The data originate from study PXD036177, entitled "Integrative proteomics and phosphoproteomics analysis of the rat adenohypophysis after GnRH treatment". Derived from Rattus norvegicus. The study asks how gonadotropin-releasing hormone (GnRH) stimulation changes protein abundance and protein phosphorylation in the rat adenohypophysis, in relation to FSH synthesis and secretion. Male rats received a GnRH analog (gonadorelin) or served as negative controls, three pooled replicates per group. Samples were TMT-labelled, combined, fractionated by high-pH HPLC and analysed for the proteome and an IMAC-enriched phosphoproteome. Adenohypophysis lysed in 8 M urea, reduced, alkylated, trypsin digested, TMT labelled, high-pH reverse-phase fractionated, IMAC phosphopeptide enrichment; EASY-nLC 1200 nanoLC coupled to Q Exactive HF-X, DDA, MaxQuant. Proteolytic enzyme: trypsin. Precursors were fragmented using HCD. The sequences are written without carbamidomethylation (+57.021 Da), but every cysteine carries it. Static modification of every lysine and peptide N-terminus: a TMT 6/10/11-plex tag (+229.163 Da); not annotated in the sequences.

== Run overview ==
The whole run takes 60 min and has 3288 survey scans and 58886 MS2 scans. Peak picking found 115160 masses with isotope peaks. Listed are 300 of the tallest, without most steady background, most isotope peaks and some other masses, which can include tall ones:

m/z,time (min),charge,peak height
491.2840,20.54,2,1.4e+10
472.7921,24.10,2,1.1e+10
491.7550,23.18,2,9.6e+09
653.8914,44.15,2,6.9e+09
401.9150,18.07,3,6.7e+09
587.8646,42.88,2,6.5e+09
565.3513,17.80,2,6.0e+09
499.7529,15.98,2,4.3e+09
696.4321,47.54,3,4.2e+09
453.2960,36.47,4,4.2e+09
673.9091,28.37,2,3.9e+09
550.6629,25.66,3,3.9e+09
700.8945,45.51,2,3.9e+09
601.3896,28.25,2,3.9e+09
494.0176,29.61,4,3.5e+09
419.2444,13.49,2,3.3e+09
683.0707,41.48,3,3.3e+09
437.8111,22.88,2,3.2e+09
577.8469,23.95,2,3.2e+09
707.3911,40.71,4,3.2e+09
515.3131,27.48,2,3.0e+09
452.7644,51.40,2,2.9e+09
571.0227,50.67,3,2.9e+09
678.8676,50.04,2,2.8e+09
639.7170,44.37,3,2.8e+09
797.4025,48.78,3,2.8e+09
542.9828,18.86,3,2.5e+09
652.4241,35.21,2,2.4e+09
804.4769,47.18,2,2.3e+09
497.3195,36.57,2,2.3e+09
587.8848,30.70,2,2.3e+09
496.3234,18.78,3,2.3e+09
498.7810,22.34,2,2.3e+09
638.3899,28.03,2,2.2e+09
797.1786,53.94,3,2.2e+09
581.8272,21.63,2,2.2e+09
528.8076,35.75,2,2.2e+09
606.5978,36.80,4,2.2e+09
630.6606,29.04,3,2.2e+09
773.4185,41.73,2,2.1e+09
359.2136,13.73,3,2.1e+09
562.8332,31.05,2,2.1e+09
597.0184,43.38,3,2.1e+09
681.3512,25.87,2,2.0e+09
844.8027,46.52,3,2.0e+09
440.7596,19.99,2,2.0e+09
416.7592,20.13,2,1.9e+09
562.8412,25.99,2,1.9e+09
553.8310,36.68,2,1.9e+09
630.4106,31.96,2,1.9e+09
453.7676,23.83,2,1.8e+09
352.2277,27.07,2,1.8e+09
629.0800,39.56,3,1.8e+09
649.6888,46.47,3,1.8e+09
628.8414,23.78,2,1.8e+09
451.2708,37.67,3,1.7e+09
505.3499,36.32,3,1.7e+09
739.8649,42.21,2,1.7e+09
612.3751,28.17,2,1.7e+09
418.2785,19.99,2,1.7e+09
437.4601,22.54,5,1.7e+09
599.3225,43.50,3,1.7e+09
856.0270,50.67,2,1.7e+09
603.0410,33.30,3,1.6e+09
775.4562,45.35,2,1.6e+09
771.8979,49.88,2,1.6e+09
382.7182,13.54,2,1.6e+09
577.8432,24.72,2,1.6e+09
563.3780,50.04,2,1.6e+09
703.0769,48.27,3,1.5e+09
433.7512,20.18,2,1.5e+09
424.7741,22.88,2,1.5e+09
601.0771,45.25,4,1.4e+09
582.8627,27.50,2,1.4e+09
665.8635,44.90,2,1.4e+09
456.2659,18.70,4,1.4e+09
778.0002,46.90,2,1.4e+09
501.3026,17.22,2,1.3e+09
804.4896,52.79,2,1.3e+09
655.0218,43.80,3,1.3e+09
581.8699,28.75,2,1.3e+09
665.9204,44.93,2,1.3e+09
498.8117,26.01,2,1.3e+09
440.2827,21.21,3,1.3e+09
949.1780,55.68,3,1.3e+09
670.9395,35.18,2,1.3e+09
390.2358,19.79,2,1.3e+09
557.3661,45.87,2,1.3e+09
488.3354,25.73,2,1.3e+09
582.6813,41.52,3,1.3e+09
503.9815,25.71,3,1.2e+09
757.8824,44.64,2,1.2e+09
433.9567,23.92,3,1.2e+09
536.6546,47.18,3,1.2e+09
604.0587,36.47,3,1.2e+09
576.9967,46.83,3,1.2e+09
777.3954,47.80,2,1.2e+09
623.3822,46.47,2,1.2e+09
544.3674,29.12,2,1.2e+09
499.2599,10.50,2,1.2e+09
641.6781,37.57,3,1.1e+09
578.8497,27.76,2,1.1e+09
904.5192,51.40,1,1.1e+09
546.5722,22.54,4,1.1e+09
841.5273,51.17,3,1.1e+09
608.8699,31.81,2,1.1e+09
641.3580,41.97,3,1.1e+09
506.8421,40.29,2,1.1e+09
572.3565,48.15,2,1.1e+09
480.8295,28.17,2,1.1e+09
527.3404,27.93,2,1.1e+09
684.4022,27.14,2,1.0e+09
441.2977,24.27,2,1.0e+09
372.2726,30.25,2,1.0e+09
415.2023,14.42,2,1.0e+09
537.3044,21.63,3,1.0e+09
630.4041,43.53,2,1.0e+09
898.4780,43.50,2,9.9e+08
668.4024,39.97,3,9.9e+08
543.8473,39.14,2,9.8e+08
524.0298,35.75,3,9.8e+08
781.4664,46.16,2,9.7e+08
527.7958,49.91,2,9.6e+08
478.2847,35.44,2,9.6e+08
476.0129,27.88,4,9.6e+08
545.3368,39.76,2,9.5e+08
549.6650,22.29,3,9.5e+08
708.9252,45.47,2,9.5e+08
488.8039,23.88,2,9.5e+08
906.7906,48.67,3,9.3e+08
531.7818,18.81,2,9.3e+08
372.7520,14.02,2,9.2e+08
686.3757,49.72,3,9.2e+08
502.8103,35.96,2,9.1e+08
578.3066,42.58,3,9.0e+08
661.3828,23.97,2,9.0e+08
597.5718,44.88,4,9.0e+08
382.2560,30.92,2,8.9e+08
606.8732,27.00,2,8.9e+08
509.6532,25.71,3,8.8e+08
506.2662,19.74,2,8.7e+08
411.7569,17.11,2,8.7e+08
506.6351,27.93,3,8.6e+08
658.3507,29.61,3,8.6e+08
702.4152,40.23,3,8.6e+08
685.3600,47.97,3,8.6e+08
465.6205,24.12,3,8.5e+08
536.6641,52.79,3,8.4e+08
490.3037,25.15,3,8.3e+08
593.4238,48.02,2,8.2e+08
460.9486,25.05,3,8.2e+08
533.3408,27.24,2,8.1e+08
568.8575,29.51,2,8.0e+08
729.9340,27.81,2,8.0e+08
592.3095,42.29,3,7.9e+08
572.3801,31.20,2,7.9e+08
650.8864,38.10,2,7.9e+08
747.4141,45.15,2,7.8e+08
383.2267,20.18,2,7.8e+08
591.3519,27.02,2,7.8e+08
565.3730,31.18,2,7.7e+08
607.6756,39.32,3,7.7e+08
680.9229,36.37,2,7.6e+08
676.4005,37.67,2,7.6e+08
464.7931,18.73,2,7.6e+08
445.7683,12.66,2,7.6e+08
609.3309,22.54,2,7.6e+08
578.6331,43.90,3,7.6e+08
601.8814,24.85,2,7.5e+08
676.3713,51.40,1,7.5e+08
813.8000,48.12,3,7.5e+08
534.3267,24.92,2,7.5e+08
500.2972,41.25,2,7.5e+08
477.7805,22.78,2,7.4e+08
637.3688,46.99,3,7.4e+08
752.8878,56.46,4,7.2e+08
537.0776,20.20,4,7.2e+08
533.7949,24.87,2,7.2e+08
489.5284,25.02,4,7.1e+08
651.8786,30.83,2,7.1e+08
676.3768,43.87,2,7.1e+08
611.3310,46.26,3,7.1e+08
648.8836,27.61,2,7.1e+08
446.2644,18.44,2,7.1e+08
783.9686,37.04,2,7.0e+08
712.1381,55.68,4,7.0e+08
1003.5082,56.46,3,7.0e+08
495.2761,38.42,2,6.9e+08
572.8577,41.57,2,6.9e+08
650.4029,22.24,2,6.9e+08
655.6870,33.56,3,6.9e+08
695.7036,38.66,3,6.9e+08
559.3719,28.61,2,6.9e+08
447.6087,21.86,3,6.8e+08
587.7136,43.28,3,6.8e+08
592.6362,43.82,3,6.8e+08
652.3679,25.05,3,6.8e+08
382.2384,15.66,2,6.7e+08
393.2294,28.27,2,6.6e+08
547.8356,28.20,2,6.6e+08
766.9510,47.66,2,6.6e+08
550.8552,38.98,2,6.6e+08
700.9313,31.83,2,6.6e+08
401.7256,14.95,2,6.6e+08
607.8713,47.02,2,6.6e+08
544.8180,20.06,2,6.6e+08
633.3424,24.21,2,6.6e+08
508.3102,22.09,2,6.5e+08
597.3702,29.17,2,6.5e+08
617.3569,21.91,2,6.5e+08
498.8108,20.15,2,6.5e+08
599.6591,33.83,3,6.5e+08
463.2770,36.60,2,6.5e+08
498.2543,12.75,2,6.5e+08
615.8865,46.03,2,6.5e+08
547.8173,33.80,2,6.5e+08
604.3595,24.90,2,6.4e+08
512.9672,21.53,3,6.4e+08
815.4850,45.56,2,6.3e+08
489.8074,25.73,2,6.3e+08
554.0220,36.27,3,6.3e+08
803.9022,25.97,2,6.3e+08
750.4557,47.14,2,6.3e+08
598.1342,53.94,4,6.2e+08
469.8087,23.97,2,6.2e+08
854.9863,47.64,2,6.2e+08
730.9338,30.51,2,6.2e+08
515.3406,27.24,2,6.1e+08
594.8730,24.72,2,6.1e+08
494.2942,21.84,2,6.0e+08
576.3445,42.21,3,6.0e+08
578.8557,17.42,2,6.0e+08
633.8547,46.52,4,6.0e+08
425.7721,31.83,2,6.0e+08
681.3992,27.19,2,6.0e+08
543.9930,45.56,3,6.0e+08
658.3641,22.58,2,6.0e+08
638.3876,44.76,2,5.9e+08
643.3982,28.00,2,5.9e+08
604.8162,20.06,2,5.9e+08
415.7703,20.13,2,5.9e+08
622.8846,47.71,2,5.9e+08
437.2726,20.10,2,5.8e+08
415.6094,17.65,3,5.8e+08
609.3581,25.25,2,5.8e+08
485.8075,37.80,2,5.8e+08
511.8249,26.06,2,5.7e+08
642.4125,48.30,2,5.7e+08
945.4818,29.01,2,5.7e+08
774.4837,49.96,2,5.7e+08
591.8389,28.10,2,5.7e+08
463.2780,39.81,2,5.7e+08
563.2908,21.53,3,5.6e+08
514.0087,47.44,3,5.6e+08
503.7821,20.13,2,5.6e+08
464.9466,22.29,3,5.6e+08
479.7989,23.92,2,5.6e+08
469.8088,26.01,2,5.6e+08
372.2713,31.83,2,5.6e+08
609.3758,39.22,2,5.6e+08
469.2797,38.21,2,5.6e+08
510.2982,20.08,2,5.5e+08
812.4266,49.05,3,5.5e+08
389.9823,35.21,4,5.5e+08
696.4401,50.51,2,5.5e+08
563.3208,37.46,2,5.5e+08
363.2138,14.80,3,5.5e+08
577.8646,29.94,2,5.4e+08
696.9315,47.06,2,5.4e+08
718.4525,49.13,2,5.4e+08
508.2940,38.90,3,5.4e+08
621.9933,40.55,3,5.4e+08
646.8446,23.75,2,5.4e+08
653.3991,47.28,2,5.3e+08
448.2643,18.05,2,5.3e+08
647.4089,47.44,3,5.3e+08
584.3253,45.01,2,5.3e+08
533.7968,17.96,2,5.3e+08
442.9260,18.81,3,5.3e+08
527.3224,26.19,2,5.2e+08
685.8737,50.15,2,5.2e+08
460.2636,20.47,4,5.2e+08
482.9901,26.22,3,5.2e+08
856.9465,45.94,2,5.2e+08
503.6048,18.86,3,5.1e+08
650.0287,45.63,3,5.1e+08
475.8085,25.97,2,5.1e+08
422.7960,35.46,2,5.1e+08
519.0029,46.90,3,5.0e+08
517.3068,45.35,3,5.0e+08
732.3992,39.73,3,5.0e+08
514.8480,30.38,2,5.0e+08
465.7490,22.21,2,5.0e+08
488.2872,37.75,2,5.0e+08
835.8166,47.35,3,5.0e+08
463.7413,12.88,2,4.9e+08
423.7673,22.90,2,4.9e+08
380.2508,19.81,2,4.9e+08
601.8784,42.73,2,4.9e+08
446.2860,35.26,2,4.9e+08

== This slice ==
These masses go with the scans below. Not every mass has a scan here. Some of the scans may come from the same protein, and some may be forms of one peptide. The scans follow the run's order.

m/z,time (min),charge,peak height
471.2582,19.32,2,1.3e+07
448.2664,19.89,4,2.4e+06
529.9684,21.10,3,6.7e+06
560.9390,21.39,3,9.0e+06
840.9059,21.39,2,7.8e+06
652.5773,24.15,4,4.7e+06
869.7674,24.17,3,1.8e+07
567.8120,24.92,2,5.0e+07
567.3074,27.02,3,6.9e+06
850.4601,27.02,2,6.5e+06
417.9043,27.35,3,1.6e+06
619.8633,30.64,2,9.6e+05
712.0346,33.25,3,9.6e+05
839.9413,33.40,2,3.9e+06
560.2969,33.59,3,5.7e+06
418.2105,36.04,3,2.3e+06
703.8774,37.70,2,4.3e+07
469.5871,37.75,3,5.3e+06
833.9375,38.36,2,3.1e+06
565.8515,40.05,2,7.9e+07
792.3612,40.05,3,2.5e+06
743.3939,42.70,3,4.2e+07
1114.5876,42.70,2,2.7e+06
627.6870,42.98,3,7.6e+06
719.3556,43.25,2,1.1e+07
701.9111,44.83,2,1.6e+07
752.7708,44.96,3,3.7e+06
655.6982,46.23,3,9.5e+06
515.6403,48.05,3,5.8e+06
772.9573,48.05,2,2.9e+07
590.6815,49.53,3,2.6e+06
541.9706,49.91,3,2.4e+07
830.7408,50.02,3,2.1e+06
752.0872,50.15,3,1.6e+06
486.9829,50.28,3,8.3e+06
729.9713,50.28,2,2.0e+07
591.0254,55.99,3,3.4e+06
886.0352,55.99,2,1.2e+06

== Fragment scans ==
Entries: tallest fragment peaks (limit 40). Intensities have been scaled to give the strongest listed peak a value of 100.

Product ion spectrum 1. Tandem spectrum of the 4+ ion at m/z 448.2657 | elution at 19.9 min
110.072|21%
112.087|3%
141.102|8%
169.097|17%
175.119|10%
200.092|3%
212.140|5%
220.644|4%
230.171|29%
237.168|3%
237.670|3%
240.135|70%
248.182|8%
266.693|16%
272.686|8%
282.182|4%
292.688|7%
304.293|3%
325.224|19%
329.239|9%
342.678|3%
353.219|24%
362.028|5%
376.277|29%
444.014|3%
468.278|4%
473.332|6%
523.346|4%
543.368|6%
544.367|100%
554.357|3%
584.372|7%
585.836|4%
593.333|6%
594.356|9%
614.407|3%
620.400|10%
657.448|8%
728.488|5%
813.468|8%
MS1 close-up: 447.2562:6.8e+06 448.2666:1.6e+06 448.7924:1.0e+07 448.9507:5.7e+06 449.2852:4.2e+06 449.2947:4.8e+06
Identified fragments: imm. H = 110.07, tag ion = 230.17, b4²⁺ = 342.68, y1 = 376.28, parent-NH3⁴⁺ = 444.01, b2 = 468.28, y2 = 523.35, b6²⁺ = 585.84, y3 = 620.40
Match: THTDEKPFK
Conf.: medium, 70%
Protein: Zinc finger protein 780B (LOC134478825, A0ABK0LRD5), if the peptide is right

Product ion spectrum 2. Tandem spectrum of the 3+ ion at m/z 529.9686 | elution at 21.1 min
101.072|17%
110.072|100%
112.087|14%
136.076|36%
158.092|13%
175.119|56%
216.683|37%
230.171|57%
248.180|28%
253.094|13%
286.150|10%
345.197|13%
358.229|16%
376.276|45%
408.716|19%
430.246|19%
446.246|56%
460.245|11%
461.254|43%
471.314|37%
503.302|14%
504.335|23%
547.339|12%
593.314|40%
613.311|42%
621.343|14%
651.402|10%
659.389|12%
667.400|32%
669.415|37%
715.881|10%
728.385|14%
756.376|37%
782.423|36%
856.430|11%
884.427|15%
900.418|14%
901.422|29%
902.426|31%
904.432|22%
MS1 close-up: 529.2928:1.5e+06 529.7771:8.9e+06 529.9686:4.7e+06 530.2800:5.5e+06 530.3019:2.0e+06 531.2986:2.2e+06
Identified fragments: imm. Q = 101.07, imm. H = 110.07, imm. Y = 136.08, tag ion = 230.17, b1 = 358.23, y1 = 376.28, y5²⁺ = 460.25, b6²⁺ = 461.25, b2 = 471.31, y2 = 504.34, b4-H2O = 651.40, y3 = 667.40, b4 = 669.42, y4 = 782.42
Match: QIPTHDYQK
Conf.: high, 99%
Protein: E3 ubiquitin-protein ligase RNF167 (Rnf167, Q5XIL0)

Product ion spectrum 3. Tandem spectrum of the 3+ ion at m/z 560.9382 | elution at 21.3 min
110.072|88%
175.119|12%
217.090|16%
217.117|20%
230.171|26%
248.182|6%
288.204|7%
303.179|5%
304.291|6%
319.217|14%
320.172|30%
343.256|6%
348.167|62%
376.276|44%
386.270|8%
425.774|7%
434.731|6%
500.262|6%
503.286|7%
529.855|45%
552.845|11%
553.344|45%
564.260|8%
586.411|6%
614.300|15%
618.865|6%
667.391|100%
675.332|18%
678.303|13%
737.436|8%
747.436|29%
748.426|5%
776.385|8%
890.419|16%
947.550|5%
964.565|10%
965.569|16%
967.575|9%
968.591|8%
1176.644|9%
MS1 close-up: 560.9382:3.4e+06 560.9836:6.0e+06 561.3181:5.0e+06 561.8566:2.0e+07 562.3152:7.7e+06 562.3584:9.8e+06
Identified fragments: y1 = 175.12, tag ion = 230.17, y2 = 303.18, b1 = 343.26, y4-CH4SO = 500.26, b2 = 503.29, y4 = 564.26, y5-CH4SO = 614.30, b4 = 675.33, y5 = 678.30, b5 = 776.39, b6 = 890.42
Match: LCGDTNLNNM(+15.99)QR
Conf.: fairly high, 90%
Protein: Importin 5 (Ipo5, A0ABK0LAL4)

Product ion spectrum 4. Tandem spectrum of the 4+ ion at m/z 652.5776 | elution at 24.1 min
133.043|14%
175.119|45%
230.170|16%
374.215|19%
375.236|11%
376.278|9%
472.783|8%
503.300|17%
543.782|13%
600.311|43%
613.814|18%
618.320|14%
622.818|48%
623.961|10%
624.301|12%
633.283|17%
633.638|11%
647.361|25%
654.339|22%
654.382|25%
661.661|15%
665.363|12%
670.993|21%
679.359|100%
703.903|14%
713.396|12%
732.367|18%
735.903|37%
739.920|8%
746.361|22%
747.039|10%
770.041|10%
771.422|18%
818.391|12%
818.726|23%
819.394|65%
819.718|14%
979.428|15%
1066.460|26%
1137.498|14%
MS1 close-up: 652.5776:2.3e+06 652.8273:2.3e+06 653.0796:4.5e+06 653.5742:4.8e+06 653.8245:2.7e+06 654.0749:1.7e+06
Identified fragments: imm. C(cam) = 133.04, y1 = 175.12, tag ion = 230.17, y3 = 375.24, b7²⁺ = 543.78, y5-H2O = 600.31, b9-H2O²⁺ = 613.81, y5 = 618.32, b9²⁺ = 622.82, b10²⁺ = 679.36, y6 = 732.37, b11²⁺ = 735.90, b12²⁺ = 771.42, y7 = 819.39, y8 = 979.43, y9 = 1066.46, y10 = 1137.50
Match: M(+15.99)VRPNQDGTLIASCSNDQTVR
Conf.: high, 99%
Protein: Platelet-activating factor acetylhydrolase IB subunit alpha (Pafah1b1, P63004)

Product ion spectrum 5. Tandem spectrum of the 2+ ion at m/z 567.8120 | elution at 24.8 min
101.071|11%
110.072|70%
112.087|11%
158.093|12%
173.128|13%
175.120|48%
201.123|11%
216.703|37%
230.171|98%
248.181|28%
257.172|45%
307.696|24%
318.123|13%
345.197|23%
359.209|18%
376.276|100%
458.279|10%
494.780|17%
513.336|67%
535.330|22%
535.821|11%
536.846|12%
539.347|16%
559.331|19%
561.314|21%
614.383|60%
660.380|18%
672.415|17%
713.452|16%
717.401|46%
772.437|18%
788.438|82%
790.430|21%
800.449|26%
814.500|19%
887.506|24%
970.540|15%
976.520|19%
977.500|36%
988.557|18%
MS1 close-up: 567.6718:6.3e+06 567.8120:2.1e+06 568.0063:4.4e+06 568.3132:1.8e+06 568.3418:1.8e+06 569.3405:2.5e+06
Identified fragments: imm. Q = 101.07, imm. R-NH3 = 112.09, y1-NH3 = 158.09, y1 = 175.12, tag ion = 230.17, y2-NH3 = 318.12, b1 = 345.20, b2 = 458.28, b3 = 559.33, b4 = 672.42, y6 = 790.43
Match: DITLQCR
Conf.: fairly high, 90%
Protein: Immunoglobulin superfamily member 1 (Igsf1, Q925N6)

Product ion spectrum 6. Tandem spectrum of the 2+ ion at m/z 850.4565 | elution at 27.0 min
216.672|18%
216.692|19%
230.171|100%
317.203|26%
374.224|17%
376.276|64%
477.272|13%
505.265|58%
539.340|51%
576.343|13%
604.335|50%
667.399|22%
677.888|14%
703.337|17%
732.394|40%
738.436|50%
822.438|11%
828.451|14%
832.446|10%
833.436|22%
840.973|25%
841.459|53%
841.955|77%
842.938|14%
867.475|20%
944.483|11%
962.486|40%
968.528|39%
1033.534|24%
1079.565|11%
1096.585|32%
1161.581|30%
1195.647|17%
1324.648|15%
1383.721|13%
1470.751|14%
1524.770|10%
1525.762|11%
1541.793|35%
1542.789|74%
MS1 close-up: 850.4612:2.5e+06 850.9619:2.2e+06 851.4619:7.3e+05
Identified fragments: tag ion = 230.17, b1 = 317.20, b2 = 374.22, y1 = 376.28, a3 = 477.27, b3 = 505.27, y2 = 539.34, a4 = 576.34, b4 = 604.34, y3 = 667.40, b5 = 732.39, y4 = 738.44, b6 = 833.44, parent-H2O²⁺ = 841.46, parent-NH3²⁺ = 841.96, y5 = 867.48, b7-H2O = 944.48, b7 = 962.49, y6 = 968.53, y7-NH3 = 1079.57, y7 = 1096.59, b9 = 1161.58, y8 = 1195.65, b10 = 1324.65, y10 = 1383.72
Match: SGMVQTEAQYK
Conf.: high, 99%
Protein: Tyrosine-protein phosphatase non-receptor type 6 (Ptpn6, P81718)

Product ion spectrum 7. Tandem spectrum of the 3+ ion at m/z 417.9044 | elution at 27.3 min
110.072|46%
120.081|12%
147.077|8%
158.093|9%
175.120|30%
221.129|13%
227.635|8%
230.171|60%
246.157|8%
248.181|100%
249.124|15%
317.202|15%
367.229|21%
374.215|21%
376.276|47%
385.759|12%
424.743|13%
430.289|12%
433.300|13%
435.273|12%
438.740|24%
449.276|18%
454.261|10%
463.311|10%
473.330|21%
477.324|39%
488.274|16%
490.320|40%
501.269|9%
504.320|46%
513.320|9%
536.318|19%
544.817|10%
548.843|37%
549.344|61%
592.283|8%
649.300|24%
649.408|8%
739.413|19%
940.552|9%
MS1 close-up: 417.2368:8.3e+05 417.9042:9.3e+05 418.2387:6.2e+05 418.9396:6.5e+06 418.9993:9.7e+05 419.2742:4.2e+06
Identified fragments: tag ion = 230.17, y1 = 376.28, y2 = 433.30, y3 = 490.32, b3 = 592.28, b4 = 649.30
Match: MACGLGGK
Conf.: fairly high, 90%
Protein: Importin 5 (Ipo5, A0ABK0LAL4)

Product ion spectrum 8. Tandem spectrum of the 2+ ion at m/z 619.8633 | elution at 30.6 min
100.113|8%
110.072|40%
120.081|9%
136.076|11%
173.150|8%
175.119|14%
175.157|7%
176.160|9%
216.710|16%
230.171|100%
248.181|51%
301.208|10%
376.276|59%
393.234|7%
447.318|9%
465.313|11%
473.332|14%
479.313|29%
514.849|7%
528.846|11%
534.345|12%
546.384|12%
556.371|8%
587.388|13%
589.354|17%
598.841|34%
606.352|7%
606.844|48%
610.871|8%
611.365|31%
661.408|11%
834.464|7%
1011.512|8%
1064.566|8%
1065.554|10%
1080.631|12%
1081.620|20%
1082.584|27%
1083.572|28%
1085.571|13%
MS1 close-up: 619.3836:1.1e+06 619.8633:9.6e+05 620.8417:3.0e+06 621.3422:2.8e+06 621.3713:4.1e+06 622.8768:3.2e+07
Identified fragments: no assignments
Match: none found

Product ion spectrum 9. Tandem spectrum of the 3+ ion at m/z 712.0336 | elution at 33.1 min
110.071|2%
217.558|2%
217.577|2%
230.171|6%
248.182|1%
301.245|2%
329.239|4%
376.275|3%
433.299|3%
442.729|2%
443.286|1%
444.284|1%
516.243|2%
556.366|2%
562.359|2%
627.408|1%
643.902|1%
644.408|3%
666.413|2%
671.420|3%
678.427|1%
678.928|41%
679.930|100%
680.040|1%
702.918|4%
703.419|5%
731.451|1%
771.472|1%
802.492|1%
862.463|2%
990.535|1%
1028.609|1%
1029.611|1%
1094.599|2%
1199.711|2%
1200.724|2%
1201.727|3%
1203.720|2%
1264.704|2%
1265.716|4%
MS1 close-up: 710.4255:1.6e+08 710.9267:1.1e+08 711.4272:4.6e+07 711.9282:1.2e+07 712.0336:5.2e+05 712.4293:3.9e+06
Identified fragments: imm. H = 110.07, tag ion = 230.17, y1 = 376.28, b5²⁺ = 442.73, b6²⁺ = 516.24, y2 = 562.36, y5 = 862.46, y6 = 990.54
Match: EHIM(+15.99)QM(+15.99)LQNADWK
Conf.: fairly high, 90%
Protein: Importin 5 (Ipo5, A0ABK0LAL4)

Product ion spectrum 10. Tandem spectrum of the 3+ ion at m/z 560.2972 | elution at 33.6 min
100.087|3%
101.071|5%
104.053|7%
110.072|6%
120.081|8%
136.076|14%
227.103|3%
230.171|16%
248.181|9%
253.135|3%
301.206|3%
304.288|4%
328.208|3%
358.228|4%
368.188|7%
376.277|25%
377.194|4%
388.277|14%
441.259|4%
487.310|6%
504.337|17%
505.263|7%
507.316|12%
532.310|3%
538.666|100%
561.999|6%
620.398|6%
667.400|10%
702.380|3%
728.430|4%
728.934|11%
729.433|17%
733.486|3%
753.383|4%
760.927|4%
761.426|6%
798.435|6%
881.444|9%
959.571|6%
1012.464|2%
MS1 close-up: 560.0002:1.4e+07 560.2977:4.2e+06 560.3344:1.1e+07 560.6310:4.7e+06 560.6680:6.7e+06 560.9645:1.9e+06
Identified fragments: imm. Q = 101.07, imm. M = 104.05, imm. F = 120.08, imm. Y = 136.08, tag ion = 230.17, b1 = 358.23, y1 = 376.28, y2-NH3 = 487.31, y2 = 504.34, b2 = 505.26, y3 = 667.40, b4 = 753.38, y4 = 798.44, b5 = 881.44
Match: QM(+15.99)FTQMYQK
Conf.: high, 99%
Protein: Annexin (Anxa7, F7F6D1)

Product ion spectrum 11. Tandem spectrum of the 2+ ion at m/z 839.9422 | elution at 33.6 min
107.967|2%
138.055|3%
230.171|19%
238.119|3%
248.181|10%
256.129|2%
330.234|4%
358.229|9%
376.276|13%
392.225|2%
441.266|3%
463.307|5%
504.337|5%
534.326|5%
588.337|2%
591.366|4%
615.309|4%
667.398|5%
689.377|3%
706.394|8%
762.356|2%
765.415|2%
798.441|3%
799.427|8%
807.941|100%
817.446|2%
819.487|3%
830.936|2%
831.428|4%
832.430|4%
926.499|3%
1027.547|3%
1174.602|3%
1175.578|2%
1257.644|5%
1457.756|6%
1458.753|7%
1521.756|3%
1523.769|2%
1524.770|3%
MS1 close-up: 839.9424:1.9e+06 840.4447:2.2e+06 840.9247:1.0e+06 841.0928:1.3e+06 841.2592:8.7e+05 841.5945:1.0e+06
The same neutral mass as scan 10, at another charge and at about the same time. Shared peaks include scan 10's b1, y1, y2, y3 and y4.
Identified fragments: tag ion = 230.17, a1 = 330.23, b1 = 358.23, y1 = 376.28, b2-CH4SO = 441.27, y2 = 504.34, b3-CH4SO = 588.34, y3 = 667.40, y4 = 798.44, parent-CH4SO²⁺ = 807.94, b5-CH4SO = 817.45, parent-H2O²⁺ = 830.94, parent-NH3²⁺ = 831.43, y5 = 926.50, y6 = 1027.55
Match: QM(+15.99)FTQMYQK
Conf.: high, 99%
Protein: Annexin (Anxa7, F7F6D1)

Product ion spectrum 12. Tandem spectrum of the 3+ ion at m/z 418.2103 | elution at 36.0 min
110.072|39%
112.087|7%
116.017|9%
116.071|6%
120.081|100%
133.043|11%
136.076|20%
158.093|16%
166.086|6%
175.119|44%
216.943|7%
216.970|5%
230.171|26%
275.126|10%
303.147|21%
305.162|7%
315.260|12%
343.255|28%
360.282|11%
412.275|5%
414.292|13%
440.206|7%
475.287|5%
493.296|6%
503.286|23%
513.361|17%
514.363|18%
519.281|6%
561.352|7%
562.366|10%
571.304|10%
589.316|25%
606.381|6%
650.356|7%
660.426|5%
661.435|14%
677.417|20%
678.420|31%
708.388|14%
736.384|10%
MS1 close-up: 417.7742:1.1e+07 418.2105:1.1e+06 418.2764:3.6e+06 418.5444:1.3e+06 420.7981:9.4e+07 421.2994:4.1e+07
Identified fragments: imm. H = 110.07, imm. F = 120.08, imm. C(cam) = 133.04, imm. Y = 136.08, y1 = 166.09, tag ion = 230.17, HH internal = 275.13, y2 = 303.15, a1 = 315.26, b1 = 343.26, y3 = 440.21, a2 = 475.29, b2 = 503.29, b3 = 650.36
Match: ICFYHHF
Conf.: high, 99%
Protein: AP-3 complex subunit delta-1 (Ap3d1, F7F0K5)

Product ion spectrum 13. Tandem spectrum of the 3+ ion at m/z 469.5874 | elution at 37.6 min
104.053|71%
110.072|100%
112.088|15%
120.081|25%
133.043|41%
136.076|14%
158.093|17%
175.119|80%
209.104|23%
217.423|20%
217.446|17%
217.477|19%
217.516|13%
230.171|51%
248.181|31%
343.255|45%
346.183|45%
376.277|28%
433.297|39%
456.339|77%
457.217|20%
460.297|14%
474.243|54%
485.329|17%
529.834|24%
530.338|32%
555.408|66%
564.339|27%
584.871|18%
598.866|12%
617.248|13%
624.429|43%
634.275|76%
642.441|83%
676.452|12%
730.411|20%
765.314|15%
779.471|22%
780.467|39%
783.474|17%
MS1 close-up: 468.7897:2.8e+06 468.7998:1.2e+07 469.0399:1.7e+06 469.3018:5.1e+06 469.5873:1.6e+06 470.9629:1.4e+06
Identified fragments: imm. M = 104.05, imm. R-NH3 = 112.09, imm. C(cam) = 133.04, y1-NH3 = 158.09, y1 = 175.12, tag ion = 230.17, b1 = 343.26, y3 = 346.18, b2 = 456.34, y4-NH3 = 457.22, y4 = 474.24, b3 = 555.41, y5-NH3 = 617.25, b4-H2O = 624.43, y5 = 634.28, b4 = 642.44, y6 = 765.31
Match: LLVSMCQGNR
Conf.: high, 99%
Protein: Annexin (Anxa7, F7F6D1)

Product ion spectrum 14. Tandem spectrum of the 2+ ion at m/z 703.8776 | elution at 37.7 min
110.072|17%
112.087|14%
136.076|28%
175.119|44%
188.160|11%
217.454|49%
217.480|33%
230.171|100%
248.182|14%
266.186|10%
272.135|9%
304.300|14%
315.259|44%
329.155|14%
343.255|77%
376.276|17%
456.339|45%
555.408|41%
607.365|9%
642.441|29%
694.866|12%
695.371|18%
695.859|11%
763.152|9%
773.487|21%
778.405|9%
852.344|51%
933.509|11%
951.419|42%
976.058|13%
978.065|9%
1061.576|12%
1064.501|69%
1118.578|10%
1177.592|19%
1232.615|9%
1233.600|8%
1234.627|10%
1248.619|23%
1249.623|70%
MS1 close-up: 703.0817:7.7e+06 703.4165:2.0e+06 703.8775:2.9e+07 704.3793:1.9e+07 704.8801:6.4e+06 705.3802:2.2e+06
Same neutral mass as scan 13, in a different charge state and at about the same time. The peaks in common include that scan's b1, b2, b3, b4 and y1.
Identified fragments: imm. R-NH3 = 112.09, y1 = 175.12, tag ion = 230.17, y2-NH3 = 272.14, a1 = 315.26, y3-NH3 = 329.16, b1 = 343.26, b2 = 456.34, b3 = 555.41, b4 = 642.44, parent-H2O²⁺ = 694.87, parent-NH3²⁺ = 695.37, b5 = 773.49, y7 = 852.34, b6 = 933.51, y8 = 951.42, b7 = 1061.58, y9 = 1064.50, b8 = 1118.58
Match: LLVSMCQGNR
Conf.: high, 99%
Protein: Annexin (Anxa7, F7F6D1)

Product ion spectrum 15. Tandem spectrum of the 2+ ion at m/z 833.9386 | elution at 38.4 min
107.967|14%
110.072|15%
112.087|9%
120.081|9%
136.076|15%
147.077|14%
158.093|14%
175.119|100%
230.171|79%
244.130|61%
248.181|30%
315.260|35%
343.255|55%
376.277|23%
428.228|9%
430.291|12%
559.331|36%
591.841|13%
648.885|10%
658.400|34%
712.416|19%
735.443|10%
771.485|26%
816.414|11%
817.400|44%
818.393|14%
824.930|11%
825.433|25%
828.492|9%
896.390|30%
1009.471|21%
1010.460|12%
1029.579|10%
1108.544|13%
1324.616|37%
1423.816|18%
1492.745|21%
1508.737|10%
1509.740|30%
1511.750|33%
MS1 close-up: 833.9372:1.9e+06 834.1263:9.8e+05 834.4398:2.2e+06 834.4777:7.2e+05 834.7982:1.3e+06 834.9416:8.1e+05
Identified fragments: imm. R-NH3 = 112.09, imm. Y = 136.08, y1-NH3 = 158.09, y1 = 175.12, tag ion = 230.17, a1 = 315.26, b1 = 343.26, b2 = 430.29, b3 = 559.33, b4 = 658.40, b5 = 771.49, parent-H2O²⁺ = 824.93, y9 = 896.39, y10 = 1009.47, b9 = 1029.58, y11 = 1108.54, y13 = 1324.62, b13 = 1492.75
Match: ISEVLGGSGYNADR
Conf.: high, 99%
Protein: EFR3 homolog B (Efr3b, A0A8I5ZM57)

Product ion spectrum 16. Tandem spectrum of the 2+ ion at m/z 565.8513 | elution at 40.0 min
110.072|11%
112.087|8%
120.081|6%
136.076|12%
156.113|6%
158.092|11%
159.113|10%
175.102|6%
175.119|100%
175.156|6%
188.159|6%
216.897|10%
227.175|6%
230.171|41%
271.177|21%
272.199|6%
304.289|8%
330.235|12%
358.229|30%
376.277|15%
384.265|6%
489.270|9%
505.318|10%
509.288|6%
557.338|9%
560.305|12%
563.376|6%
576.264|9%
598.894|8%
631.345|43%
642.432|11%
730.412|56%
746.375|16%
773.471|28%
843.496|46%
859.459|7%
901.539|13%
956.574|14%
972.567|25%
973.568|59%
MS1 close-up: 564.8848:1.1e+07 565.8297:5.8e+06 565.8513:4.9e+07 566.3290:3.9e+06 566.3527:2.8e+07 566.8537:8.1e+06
Identified fragments: imm. R-NH3 = 112.09, y1-NH3 = 158.09, y1 = 175.12, LL internal = 227.18, tag ion = 230.17, y2-NH3 = 271.18, a1 = 330.24, b1 = 358.23, y3-NH3 = 384.27, b2 = 489.27, parent-NH3²⁺ = 557.34, b3 = 560.31, b4 = 631.35, y6 = 642.43, b5 = 730.41, y7 = 773.47, b6 = 843.50, b7 = 956.57
Match: QMAAVLLR
Conf.: high, 99%
Protein: Importin 5 (Ipo5, A0ABK0LAL4)

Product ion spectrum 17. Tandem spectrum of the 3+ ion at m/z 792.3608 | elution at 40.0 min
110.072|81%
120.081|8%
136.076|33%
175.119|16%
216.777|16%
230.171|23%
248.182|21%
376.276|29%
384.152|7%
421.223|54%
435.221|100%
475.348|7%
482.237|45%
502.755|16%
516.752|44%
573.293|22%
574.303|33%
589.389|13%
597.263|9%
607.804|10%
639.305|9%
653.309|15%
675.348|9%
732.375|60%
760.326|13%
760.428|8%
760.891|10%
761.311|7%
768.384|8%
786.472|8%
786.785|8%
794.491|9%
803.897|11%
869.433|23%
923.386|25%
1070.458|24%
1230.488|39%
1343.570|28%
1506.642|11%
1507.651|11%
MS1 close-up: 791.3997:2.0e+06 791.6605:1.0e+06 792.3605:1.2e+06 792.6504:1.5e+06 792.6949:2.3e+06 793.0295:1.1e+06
Identified fragments: imm. H = 110.07, imm. F = 120.08, imm. Y = 136.08, y1 = 175.12, tag ion = 230.17, b6²⁺ = 435.22, y4 = 482.24, b7²⁺ = 516.75, b8²⁺ = 573.29, b3 = 574.30, y5 = 597.26, b9²⁺ = 653.31, b4 = 675.35, b5 = 732.38, y6 = 760.33, b6 = 869.43, y7 = 923.39, y8 = 1070.46, y9 = 1230.49, y10 = 1343.57, y11 = 1506.64, y11 M+1 = 1507.65
Match: TQDTGHYLCFYYDGSYR
Conf.: high, 99%
Protein: Immunoglobulin superfamily member 1 (Igsf1, Q925N6)

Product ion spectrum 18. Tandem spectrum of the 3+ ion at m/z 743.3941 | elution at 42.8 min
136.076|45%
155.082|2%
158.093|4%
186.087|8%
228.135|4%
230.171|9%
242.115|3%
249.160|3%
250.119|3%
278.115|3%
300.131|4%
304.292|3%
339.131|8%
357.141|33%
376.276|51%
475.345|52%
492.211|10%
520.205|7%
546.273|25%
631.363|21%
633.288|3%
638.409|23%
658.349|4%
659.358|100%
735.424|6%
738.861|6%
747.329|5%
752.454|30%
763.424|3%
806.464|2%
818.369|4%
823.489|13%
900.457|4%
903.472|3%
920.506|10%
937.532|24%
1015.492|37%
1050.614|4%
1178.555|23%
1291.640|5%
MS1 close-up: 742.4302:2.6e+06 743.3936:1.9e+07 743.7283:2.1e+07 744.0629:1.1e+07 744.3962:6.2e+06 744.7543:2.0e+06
Identified fragments: imm. Y = 136.08, PG internal = 155.08, NA-CO internal = 158.09, NA internal = 186.09, NI internal = 228.14, tag ion = 230.17, PGS internal = 242.12, NY-CO internal = 250.12, NY internal = 278.12, NAN internal = 300.13, PGSD internal = 357.14, y1 = 376.28, y2 = 475.35, PGSDY internal = 520.21, b3 = 546.27, a4 = 631.36, PGSDYI internal = 633.29, y3 = 638.41, b4 = 659.36, y4-NH3 = 735.42, y4 = 752.45, y5-NH3 = 806.46, y5 = 823.49, b7 = 900.46, y6-NH3 = 920.51, y6 = 937.53, b8 = 1015.49, y7 = 1050.61, b9 = 1178.56, b10 = 1291.64
Match: DSNIPGSDYINANYVK
Conf.: high, 99%
Protein: Tyrosine-protein phosphatase non-receptor type 6 (Ptpn6, P81718)

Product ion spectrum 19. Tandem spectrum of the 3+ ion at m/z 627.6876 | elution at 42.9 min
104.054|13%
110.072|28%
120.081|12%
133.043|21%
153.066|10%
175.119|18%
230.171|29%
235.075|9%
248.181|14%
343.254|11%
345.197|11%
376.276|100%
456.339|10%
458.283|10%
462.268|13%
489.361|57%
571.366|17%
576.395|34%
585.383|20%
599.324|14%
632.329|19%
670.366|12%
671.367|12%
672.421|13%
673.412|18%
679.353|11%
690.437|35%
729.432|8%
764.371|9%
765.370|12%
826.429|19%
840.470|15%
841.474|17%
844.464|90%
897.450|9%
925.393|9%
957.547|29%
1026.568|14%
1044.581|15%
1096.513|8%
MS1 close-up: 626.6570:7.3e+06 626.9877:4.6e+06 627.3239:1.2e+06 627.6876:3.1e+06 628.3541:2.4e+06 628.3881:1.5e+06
Identified fragments: imm. M = 104.05, tag ion = 230.17, SM(+15.99) internal = 235.08, b1 = 343.25, y1 = 376.28, b2 = 456.34, y2 = 489.36, y3 = 576.40, b3 = 585.38, b4 = 672.42, y4-NH3 = 673.41, y4 = 690.44, b5 = 729.43, b6 = 844.46, b7 = 957.55, b8-H2O = 1026.57, b8 = 1044.58
Match: LLESGDLSM(+15.99)NSIK
Conf.: high, 99%
Protein: AP-3 complex subunit delta-1 (Ap3d1, F7F0K5)

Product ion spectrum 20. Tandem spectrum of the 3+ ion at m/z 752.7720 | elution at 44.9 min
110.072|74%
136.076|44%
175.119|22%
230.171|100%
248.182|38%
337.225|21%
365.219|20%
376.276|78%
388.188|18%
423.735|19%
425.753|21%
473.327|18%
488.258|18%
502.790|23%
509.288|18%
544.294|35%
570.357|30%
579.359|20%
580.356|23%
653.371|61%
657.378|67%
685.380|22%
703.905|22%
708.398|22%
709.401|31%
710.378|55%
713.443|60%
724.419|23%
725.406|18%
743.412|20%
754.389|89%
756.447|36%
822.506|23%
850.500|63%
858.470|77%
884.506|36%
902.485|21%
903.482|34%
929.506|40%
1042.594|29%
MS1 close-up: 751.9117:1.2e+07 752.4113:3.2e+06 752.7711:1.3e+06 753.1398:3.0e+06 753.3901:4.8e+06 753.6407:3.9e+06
Identified fragments: imm. H = 110.07, y1 = 175.12, tag ion = 230.17, PGPI internal = 365.22, b6²⁺ = 425.75, b8²⁺ = 502.79, y14²⁺ = 703.91, b5 = 713.44, y7-H2O = 743.41, a6 = 822.51, b6 = 850.50, y8 = 858.47, y9 = 929.51, y10 = 1042.59
Match: PTLTAHPGPILAPGESLSLR
Conf.: fairly high, 90%
Protein: Immunoglobulin superfamily member 1 (Igsf1, Q925N6)

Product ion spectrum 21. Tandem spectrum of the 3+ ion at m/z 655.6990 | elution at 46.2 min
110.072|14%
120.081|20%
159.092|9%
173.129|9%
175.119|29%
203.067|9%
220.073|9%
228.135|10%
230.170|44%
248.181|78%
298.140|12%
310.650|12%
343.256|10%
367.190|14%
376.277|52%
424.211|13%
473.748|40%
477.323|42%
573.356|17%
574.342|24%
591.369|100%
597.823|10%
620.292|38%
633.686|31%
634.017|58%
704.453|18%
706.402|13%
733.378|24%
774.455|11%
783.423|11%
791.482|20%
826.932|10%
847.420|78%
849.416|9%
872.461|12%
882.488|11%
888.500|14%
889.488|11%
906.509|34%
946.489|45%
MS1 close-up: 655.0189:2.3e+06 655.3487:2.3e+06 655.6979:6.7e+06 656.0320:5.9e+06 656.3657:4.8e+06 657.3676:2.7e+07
Identified fragments: DS internal = 203.07, LN internal = 228.14, tag ion = 230.17, y1 = 376.28, y2 = 477.32, y3-H2O = 573.36, y3-NH3 = 574.34, y3 = 591.37, b3 = 620.29, y4 = 704.45, b4 = 733.38, y5-NH3 = 774.46, b5-CH4SO = 783.42, y5 = 791.48, b5 = 847.42, b6-CH4SO = 882.49, y6-H2O = 888.50, y6-NH3 = 889.49, y6 = 906.51, b6 = 946.49
Match: NM(+15.99)ELNVLDSLNTK
Conf.: high, 99%
Protein: AP-3 complex subunit delta-1 (Ap3d1, F7F0K5)

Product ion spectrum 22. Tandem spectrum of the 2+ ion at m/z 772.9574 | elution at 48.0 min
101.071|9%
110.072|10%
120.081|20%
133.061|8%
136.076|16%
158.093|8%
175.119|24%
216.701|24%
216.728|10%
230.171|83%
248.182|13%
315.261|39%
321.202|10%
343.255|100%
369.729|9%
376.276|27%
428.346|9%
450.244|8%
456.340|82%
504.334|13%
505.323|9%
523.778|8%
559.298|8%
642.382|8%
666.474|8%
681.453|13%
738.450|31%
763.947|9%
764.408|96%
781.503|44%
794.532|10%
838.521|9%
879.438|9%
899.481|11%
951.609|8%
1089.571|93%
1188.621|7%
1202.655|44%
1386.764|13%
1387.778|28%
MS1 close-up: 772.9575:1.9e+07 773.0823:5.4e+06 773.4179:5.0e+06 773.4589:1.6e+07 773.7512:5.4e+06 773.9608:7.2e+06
Identified fragments: imm. Q = 101.07, imm. Y = 136.08, y1-NH3 = 158.09, y1 = 175.12, tag ion = 230.17, a1 = 315.26, b1 = 343.26, a2 = 428.35, b2 = 456.34, b4 = 666.47, parent-H2O²⁺ = 763.95, y7 = 764.41, b5 = 781.50, b6 = 838.52, y8 = 879.44, b7 = 951.61, y10 = 1089.57, y11 = 1202.66
Match: ILPLDGLQAGYR
Conf.: high, 99%
Protein: 1-phosphatidylinositol 4,5-bisphosphate phosphodiesterase beta-4 (Plcb4, Q9QW07)

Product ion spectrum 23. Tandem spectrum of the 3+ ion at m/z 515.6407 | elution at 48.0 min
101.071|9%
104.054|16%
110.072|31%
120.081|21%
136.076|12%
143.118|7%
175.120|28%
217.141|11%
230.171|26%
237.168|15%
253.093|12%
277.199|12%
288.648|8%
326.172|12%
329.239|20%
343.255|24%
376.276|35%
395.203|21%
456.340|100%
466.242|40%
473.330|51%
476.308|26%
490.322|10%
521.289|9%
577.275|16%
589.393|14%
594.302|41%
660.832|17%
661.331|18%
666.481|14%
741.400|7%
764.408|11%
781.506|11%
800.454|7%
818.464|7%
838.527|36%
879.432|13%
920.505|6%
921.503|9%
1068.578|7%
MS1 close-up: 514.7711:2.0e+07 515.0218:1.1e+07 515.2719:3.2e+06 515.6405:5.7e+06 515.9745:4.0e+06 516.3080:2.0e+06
Same neutral mass as scan 22, at another charge and at about the same time. Recurring here: scan 22's b1, b2, b4, b5, b6, y1, y7 and y8.
Identified fragments: imm. Q = 101.07, imm. Y = 136.08, y1 = 175.12, tag ion = 230.17, PLD internal = 326.17, b1 = 343.26, y3 = 395.20, b2 = 456.34, y4 = 466.24, y5-NH3 = 577.28, y5 = 594.30, b4 = 666.48, y7 = 764.41, b5 = 781.51, b6 = 838.53, y8 = 879.43
Match: ILPLDGLQAGYR
Conf.: high, 99%
Protein: 1-phosphatidylinositol 4,5-bisphosphate phosphodiesterase beta-4 (Plcb4, Q9QW07)

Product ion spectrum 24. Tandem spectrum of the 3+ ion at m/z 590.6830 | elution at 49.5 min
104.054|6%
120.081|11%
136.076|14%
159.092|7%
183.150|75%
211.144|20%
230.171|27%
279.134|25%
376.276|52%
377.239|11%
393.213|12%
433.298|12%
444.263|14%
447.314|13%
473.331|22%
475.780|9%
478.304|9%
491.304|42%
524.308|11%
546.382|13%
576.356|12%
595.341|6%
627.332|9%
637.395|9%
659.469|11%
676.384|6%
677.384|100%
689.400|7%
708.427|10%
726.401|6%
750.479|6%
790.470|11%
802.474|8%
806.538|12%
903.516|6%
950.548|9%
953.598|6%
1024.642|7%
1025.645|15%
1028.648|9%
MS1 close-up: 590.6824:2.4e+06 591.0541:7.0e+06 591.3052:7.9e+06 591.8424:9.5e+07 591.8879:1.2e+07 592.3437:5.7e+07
Identified fragments: imm. M = 104.05, tag ion = 230.17, y1 = 376.28, y2 = 447.31, b6²⁺ = 475.78, y3 = 576.36, b3 = 595.34, b4 = 708.43, y5-H2O = 802.47, b6 = 950.55
Match: HLDLIEMLEAK
Conf.: high, 99%
Protein: Structural maintenance of chromosomes protein 5 (Smc5, A0ABK0LTW9)

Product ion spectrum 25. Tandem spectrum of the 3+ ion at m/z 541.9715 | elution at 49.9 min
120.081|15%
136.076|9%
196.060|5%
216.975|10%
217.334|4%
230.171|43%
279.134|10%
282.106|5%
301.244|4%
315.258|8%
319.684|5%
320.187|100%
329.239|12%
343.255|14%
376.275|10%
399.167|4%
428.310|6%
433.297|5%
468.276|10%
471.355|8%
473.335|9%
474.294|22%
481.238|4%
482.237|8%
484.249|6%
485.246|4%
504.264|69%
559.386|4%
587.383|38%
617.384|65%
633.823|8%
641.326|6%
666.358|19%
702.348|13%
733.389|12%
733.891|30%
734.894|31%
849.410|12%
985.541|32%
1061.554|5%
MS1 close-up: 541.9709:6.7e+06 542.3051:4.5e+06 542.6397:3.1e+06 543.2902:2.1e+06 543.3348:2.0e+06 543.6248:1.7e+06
Identified fragments: imm. Y = 136.08, tag ion = 230.17, y1 = 376.28, y2 = 433.30, y4 = 617.38
Match: EVSYGLEPSGK
Conf.: very low, 35%
Protein: RCG50601 (Hoxc11, A6KCY4), if the peptide is right

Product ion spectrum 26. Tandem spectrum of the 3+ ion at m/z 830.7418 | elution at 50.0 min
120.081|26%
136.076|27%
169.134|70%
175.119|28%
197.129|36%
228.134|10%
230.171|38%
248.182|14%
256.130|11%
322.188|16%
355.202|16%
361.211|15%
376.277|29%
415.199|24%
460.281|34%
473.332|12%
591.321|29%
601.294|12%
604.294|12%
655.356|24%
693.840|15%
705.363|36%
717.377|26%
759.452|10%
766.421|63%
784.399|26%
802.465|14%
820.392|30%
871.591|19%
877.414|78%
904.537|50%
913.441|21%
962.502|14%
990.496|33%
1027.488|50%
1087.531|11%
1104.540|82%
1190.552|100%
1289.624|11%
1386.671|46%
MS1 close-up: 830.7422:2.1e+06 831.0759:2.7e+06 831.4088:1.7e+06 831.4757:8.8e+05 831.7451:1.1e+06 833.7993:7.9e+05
Identified fragments: imm. F = 120.08, imm. Y = 136.08, PV-CO internal = 169.13, y1 = 175.12, PV internal = 197.13, LN internal = 228.13, tag ion = 230.17, y2 = 322.19, b1 = 361.21, b2 = 460.28, b3 = 591.32, y5 = 655.36, y11²⁺ = 693.84, b4 = 705.36, y6 = 784.40, b5 = 820.39, b6 = 877.41, y7 = 913.44, a7 = 962.50, b7 = 990.50, y8 = 1027.49, b8 = 1104.54, y9 = 1190.55, y10 = 1289.62, y11 = 1386.67
Match: MVMNN(+0.98)GLNPVYNEESFVFR
Conf.: high, 99%
Protein: 1-phosphatidylinositol 4,5-bisphosphate phosphodiesterase beta-4 (Plcb4, Q9QW07)

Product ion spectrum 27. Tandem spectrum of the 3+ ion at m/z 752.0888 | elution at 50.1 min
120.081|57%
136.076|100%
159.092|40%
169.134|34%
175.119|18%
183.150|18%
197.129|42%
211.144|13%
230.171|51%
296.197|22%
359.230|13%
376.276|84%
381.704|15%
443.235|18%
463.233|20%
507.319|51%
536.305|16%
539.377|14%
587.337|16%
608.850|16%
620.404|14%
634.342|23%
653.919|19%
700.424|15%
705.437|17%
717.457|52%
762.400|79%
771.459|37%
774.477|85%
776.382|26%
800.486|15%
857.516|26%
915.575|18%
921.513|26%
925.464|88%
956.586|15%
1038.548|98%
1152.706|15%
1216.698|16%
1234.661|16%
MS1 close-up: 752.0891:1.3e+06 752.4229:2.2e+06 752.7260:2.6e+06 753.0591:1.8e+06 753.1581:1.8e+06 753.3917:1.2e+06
Identified fragments: imm. F = 120.08, imm. Y = 136.08, PV-CO internal = 169.13, LP-CO internal = 183.15, PV internal = 197.13, LP internal = 211.14, tag ion = 230.17, PVV internal = 296.20, y4²⁺ = 359.23, y1 = 376.28, PVVM(+15.99) internal = 443.24, y2 = 507.32, y9²⁺ = 608.85, y3 = 620.40, b3 = 634.34, y4-NH3 = 700.42, y4 = 717.46, b4 = 762.40, y5 = 774.48, y6-CH4SO = 857.52, y6 = 921.51, b5 = 925.46, y7-CH4SO = 956.59, b6 = 1038.55, y9-CH4SO = 1152.71, y9 = 1216.70, b8 = 1234.66
Match: EFQQYLPVVM(+15.99)GPLMK
Conf.: high, 99%
Protein: Importin 5 (Ipo5, A0ABK0LAL4)

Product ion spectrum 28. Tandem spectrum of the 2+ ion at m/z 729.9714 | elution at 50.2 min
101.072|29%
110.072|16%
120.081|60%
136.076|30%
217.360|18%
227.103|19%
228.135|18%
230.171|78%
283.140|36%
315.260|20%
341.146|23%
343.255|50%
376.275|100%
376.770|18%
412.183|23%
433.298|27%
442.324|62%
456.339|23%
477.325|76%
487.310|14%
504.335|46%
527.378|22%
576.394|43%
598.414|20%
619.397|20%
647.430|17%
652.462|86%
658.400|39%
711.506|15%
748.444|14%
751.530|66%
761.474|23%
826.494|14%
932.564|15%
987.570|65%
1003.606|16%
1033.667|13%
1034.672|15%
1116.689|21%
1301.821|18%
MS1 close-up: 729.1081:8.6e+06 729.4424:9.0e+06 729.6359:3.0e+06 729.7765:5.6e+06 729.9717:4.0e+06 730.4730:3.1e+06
Identified fragments: tag ion = 230.17, a1 = 315.26, b1 = 343.26, y1 = 376.28, y2 = 433.30, b2 = 456.34, b3 = 527.38, b4 = 598.41, y4 = 619.40, b5 = 711.51, y5 = 748.44, y7 = 932.56, y8 = 1003.61, y9 = 1116.69
Match: ILAALESVGK
Conf.: high, 99%
Protein: 1-phosphatidylinositol 4,5-bisphosphate phosphodiesterase beta-4 (Plcb4, Q9QW07)
Looks chimeric with: LVPLVQATFPENAVTK, 3+, precursor 729.11. Ions: b2 = 442.32, y2 = 477.33, y3 = 576.39, y4 = 647.43, b4 = 652.46, b5 = 751.53, y5 = 761.47, y7 = 987.57

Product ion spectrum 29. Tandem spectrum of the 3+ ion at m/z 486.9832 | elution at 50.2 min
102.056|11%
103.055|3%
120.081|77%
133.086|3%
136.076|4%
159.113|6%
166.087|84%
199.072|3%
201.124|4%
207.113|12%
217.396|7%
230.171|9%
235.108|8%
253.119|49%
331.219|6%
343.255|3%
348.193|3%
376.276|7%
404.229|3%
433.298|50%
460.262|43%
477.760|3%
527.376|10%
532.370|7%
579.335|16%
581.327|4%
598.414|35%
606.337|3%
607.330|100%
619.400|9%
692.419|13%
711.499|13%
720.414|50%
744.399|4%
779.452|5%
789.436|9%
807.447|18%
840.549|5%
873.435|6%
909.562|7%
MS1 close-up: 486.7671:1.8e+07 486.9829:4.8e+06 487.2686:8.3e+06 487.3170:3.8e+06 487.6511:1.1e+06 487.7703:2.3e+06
The same neutral mass as scan 28, at another charge and at about the same time. Recurring here: scan 28's b1, b3, b4, b5, y1, y2 and y4.
Identified fragments: imm. E = 102.06, tag ion = 230.17, b1 = 343.26, y1 = 376.28, y2 = 433.30, b3 = 527.38, y3 = 532.37, b4 = 598.41, y4 = 619.40, b5 = 711.50, b6 = 840.55, b7-H2O = 909.56
Match: ILAALESVGK
Conf.: high, 99%
Protein: 1-phosphatidylinositol 4,5-bisphosphate phosphodiesterase beta-4 (Plcb4, Q9QW07)

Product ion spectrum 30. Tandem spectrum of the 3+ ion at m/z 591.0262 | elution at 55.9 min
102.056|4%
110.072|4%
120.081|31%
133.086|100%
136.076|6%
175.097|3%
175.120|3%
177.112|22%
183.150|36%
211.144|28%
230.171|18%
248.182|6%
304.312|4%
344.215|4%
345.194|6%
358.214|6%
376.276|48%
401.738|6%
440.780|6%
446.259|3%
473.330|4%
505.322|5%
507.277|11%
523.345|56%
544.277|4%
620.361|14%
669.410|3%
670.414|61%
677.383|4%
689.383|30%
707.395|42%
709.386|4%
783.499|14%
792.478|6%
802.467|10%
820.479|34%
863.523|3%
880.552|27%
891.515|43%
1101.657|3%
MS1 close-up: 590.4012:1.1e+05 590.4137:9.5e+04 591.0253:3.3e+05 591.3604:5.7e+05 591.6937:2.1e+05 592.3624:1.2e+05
Identified fragments: imm. F = 120.08, imm. Y = 136.08, PL-CO internal = 183.15, PL internal = 211.14, tag ion = 230.17, b1 = 344.22, PLF internal = 358.21, y1 = 376.28, y5²⁺ = 440.78, b2 = 507.28, y2 = 523.35, b3 = 620.36, y3 = 670.41, b4-H2O = 689.38, b4 = 707.40, y4 = 783.50, a5 = 792.48, b5-H2O = 802.47, b5 = 820.48, y5-NH3 = 863.52, y5 = 880.55, b6 = 891.52, b8 = 1101.66
Match: NYLSLAPLFFK
Conf.: high, 99%
Protein: AP-3 complex subunit delta-1 (Ap3d1, F7F0K5)

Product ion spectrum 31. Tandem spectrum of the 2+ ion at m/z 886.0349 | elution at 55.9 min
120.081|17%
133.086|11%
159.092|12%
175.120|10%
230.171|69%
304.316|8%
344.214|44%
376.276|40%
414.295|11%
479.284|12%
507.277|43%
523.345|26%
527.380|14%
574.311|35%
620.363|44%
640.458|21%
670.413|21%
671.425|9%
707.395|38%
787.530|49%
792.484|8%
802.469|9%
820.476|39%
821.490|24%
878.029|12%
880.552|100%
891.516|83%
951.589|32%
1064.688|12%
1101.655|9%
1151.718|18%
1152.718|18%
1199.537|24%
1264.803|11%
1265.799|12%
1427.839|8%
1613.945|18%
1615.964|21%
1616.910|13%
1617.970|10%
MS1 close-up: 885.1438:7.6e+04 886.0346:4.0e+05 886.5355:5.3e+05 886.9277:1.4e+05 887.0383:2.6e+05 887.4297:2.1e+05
Same neutral mass as scan 30, at another charge and at about the same time. The peaks in common include that scan's b4, b5, b6, b8, y1, y2, y3 and y5.
Identified fragments: imm. F = 120.08, tag ion = 230.17, b1 = 344.21, y1 = 376.28, a2 = 479.28, b2 = 507.28, y2 = 523.35, b3 = 620.36, y3 = 670.41, b4 = 707.40, a5 = 792.48, b5-H2O = 802.47, b5 = 820.48, y5 = 880.55, b6 = 891.52, y6 = 951.59, b8 = 1101.66, y8 = 1151.72, y8 M+1 = 1152.72, y9 = 1264.80, y9 M+1 = 1265.80, y10 = 1427.84
Match: NYLSLAPLFFK
Conf.: high, 99%
Protein: AP-3 complex subunit delta-1 (Ap3d1, F7F0K5)

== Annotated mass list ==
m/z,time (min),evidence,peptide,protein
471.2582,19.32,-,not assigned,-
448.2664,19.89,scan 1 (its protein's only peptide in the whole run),THTDEKPFK (uncertain),"Zinc finger protein 780B (A0ABK0LRD5), if the peptide is right (rests on one peptide)"
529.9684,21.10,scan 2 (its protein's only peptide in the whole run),QIPTHDYQK,Rnf167 (rests on one peptide)
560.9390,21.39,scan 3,LCGDTNLNNM(+15.99)QR,Ipo5
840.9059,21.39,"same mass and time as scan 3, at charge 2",LCGDTNLNNM(+15.99)QR,Ipo5
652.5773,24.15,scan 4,M(+15.99)VRPNQDGTLIASCSNDQTVR,Pafah1b1
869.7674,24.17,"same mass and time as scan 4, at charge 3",M(+15.99)VRPNQDGTLIASCSNDQTVR,Pafah1b1
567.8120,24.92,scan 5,DITLQCR,Igsf1
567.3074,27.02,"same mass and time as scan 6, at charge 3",SGMVQTEAQYK,Ptpn6
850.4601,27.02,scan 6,SGMVQTEAQYK,Ptpn6
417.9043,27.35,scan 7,MACGLGGK,Ipo5
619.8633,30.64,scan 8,not assigned,-
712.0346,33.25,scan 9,EHIM(+15.99)QM(+15.99)LQNADWK,Ipo5
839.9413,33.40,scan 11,QM(+15.99)FTQMYQK,Anxa7
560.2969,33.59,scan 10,QM(+15.99)FTQMYQK,Anxa7
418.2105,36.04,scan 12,ICFYHHF,Ap3d1
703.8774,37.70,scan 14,LLVSMCQGNR,Anxa7
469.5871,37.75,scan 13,LLVSMCQGNR,Anxa7
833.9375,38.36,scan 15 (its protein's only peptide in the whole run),ISEVLGGSGYNADR,Efr3b (rests on one peptide)
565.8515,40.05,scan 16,QMAAVLLR,Ipo5
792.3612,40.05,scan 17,TQDTGHYLCFYYDGSYR,Igsf1
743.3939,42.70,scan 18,DSNIPGSDYINANYVK,Ptpn6
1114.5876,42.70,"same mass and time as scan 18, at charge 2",DSNIPGSDYINANYVK,Ptpn6
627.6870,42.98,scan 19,LLESGDLSM(+15.99)NSIK,Ap3d1
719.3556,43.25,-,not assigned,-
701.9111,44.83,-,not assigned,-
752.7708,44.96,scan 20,PTLTAHPGPILAPGESLSLR,Igsf1
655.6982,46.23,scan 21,NM(+15.99)ELNVLDSLNTK,Ap3d1
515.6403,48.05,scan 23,ILPLDGLQAGYR,Plcb4
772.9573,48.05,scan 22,ILPLDGLQAGYR,Plcb4
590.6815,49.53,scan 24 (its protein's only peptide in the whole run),HLDLIEMLEAK,Smc5 (rests on one peptide)
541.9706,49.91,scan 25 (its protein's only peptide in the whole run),EVSYGLEPSGK (only a guess),"Hoxc11, if the peptide is right (rests on one peptide)"
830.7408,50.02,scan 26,MVMNN(+0.98)GLNPVYNEESFVFR,Plcb4
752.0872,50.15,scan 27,EFQQYLPVVM(+15.99)GPLMK,Ipo5
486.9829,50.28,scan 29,ILAALESVGK,Plcb4
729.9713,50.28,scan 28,ILAALESVGK,Plcb4
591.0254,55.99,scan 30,NYLSLAPLFFK,Ap3d1
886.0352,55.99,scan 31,NYLSLAPLFFK,Ap3d1

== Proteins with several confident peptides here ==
- Scans 3, 7, 9, 16 and 27: 5 peptides of Importin 5 (Ipo5, A0ABK0LAL4). These scans cover residues 205-212, 410-421, 491-498, 506-518 and 763-777 of its 1242 residues.
- Scans 5, 17 and 20: 3 peptides of Immunoglobulin superfamily member 1 (Igsf1, Q925N6). These scans cover residues 219-238, 279-295 and 1162-1168 of its 1320 residues.
- Scans 6 and 18: 2 peptides of Tyrosine-protein phosphatase non-receptor type 6 (Ptpn6, P81718). These scans cover residues 295-310 and 498-508 of its 613 residues.
- Scans 10, 11, 13 and 14: 2 peptides of Annexin (Anxa7, F7F6D1). These scans cover residues 331-340 and 465-473 of its 497 residues.
- Scans 12, 19, 21, 30 and 31: 4 peptides of AP-3 complex subunit delta-1 (Ap3d1, F7F0K5). These scans cover residues 217-227, 1014-1026, 1112-1124 and 1139-1145 of its 1204 residues.
- Scans 22, 23, 26, 28 and 29: 3 peptides of 1-phosphatidylinositol 4,5-bisphosphate phosphodiesterase beta-4 (Plcb4, Q9QW07). These scans cover residues 79-88, 742-760 and 786-797 of its 1175 residues.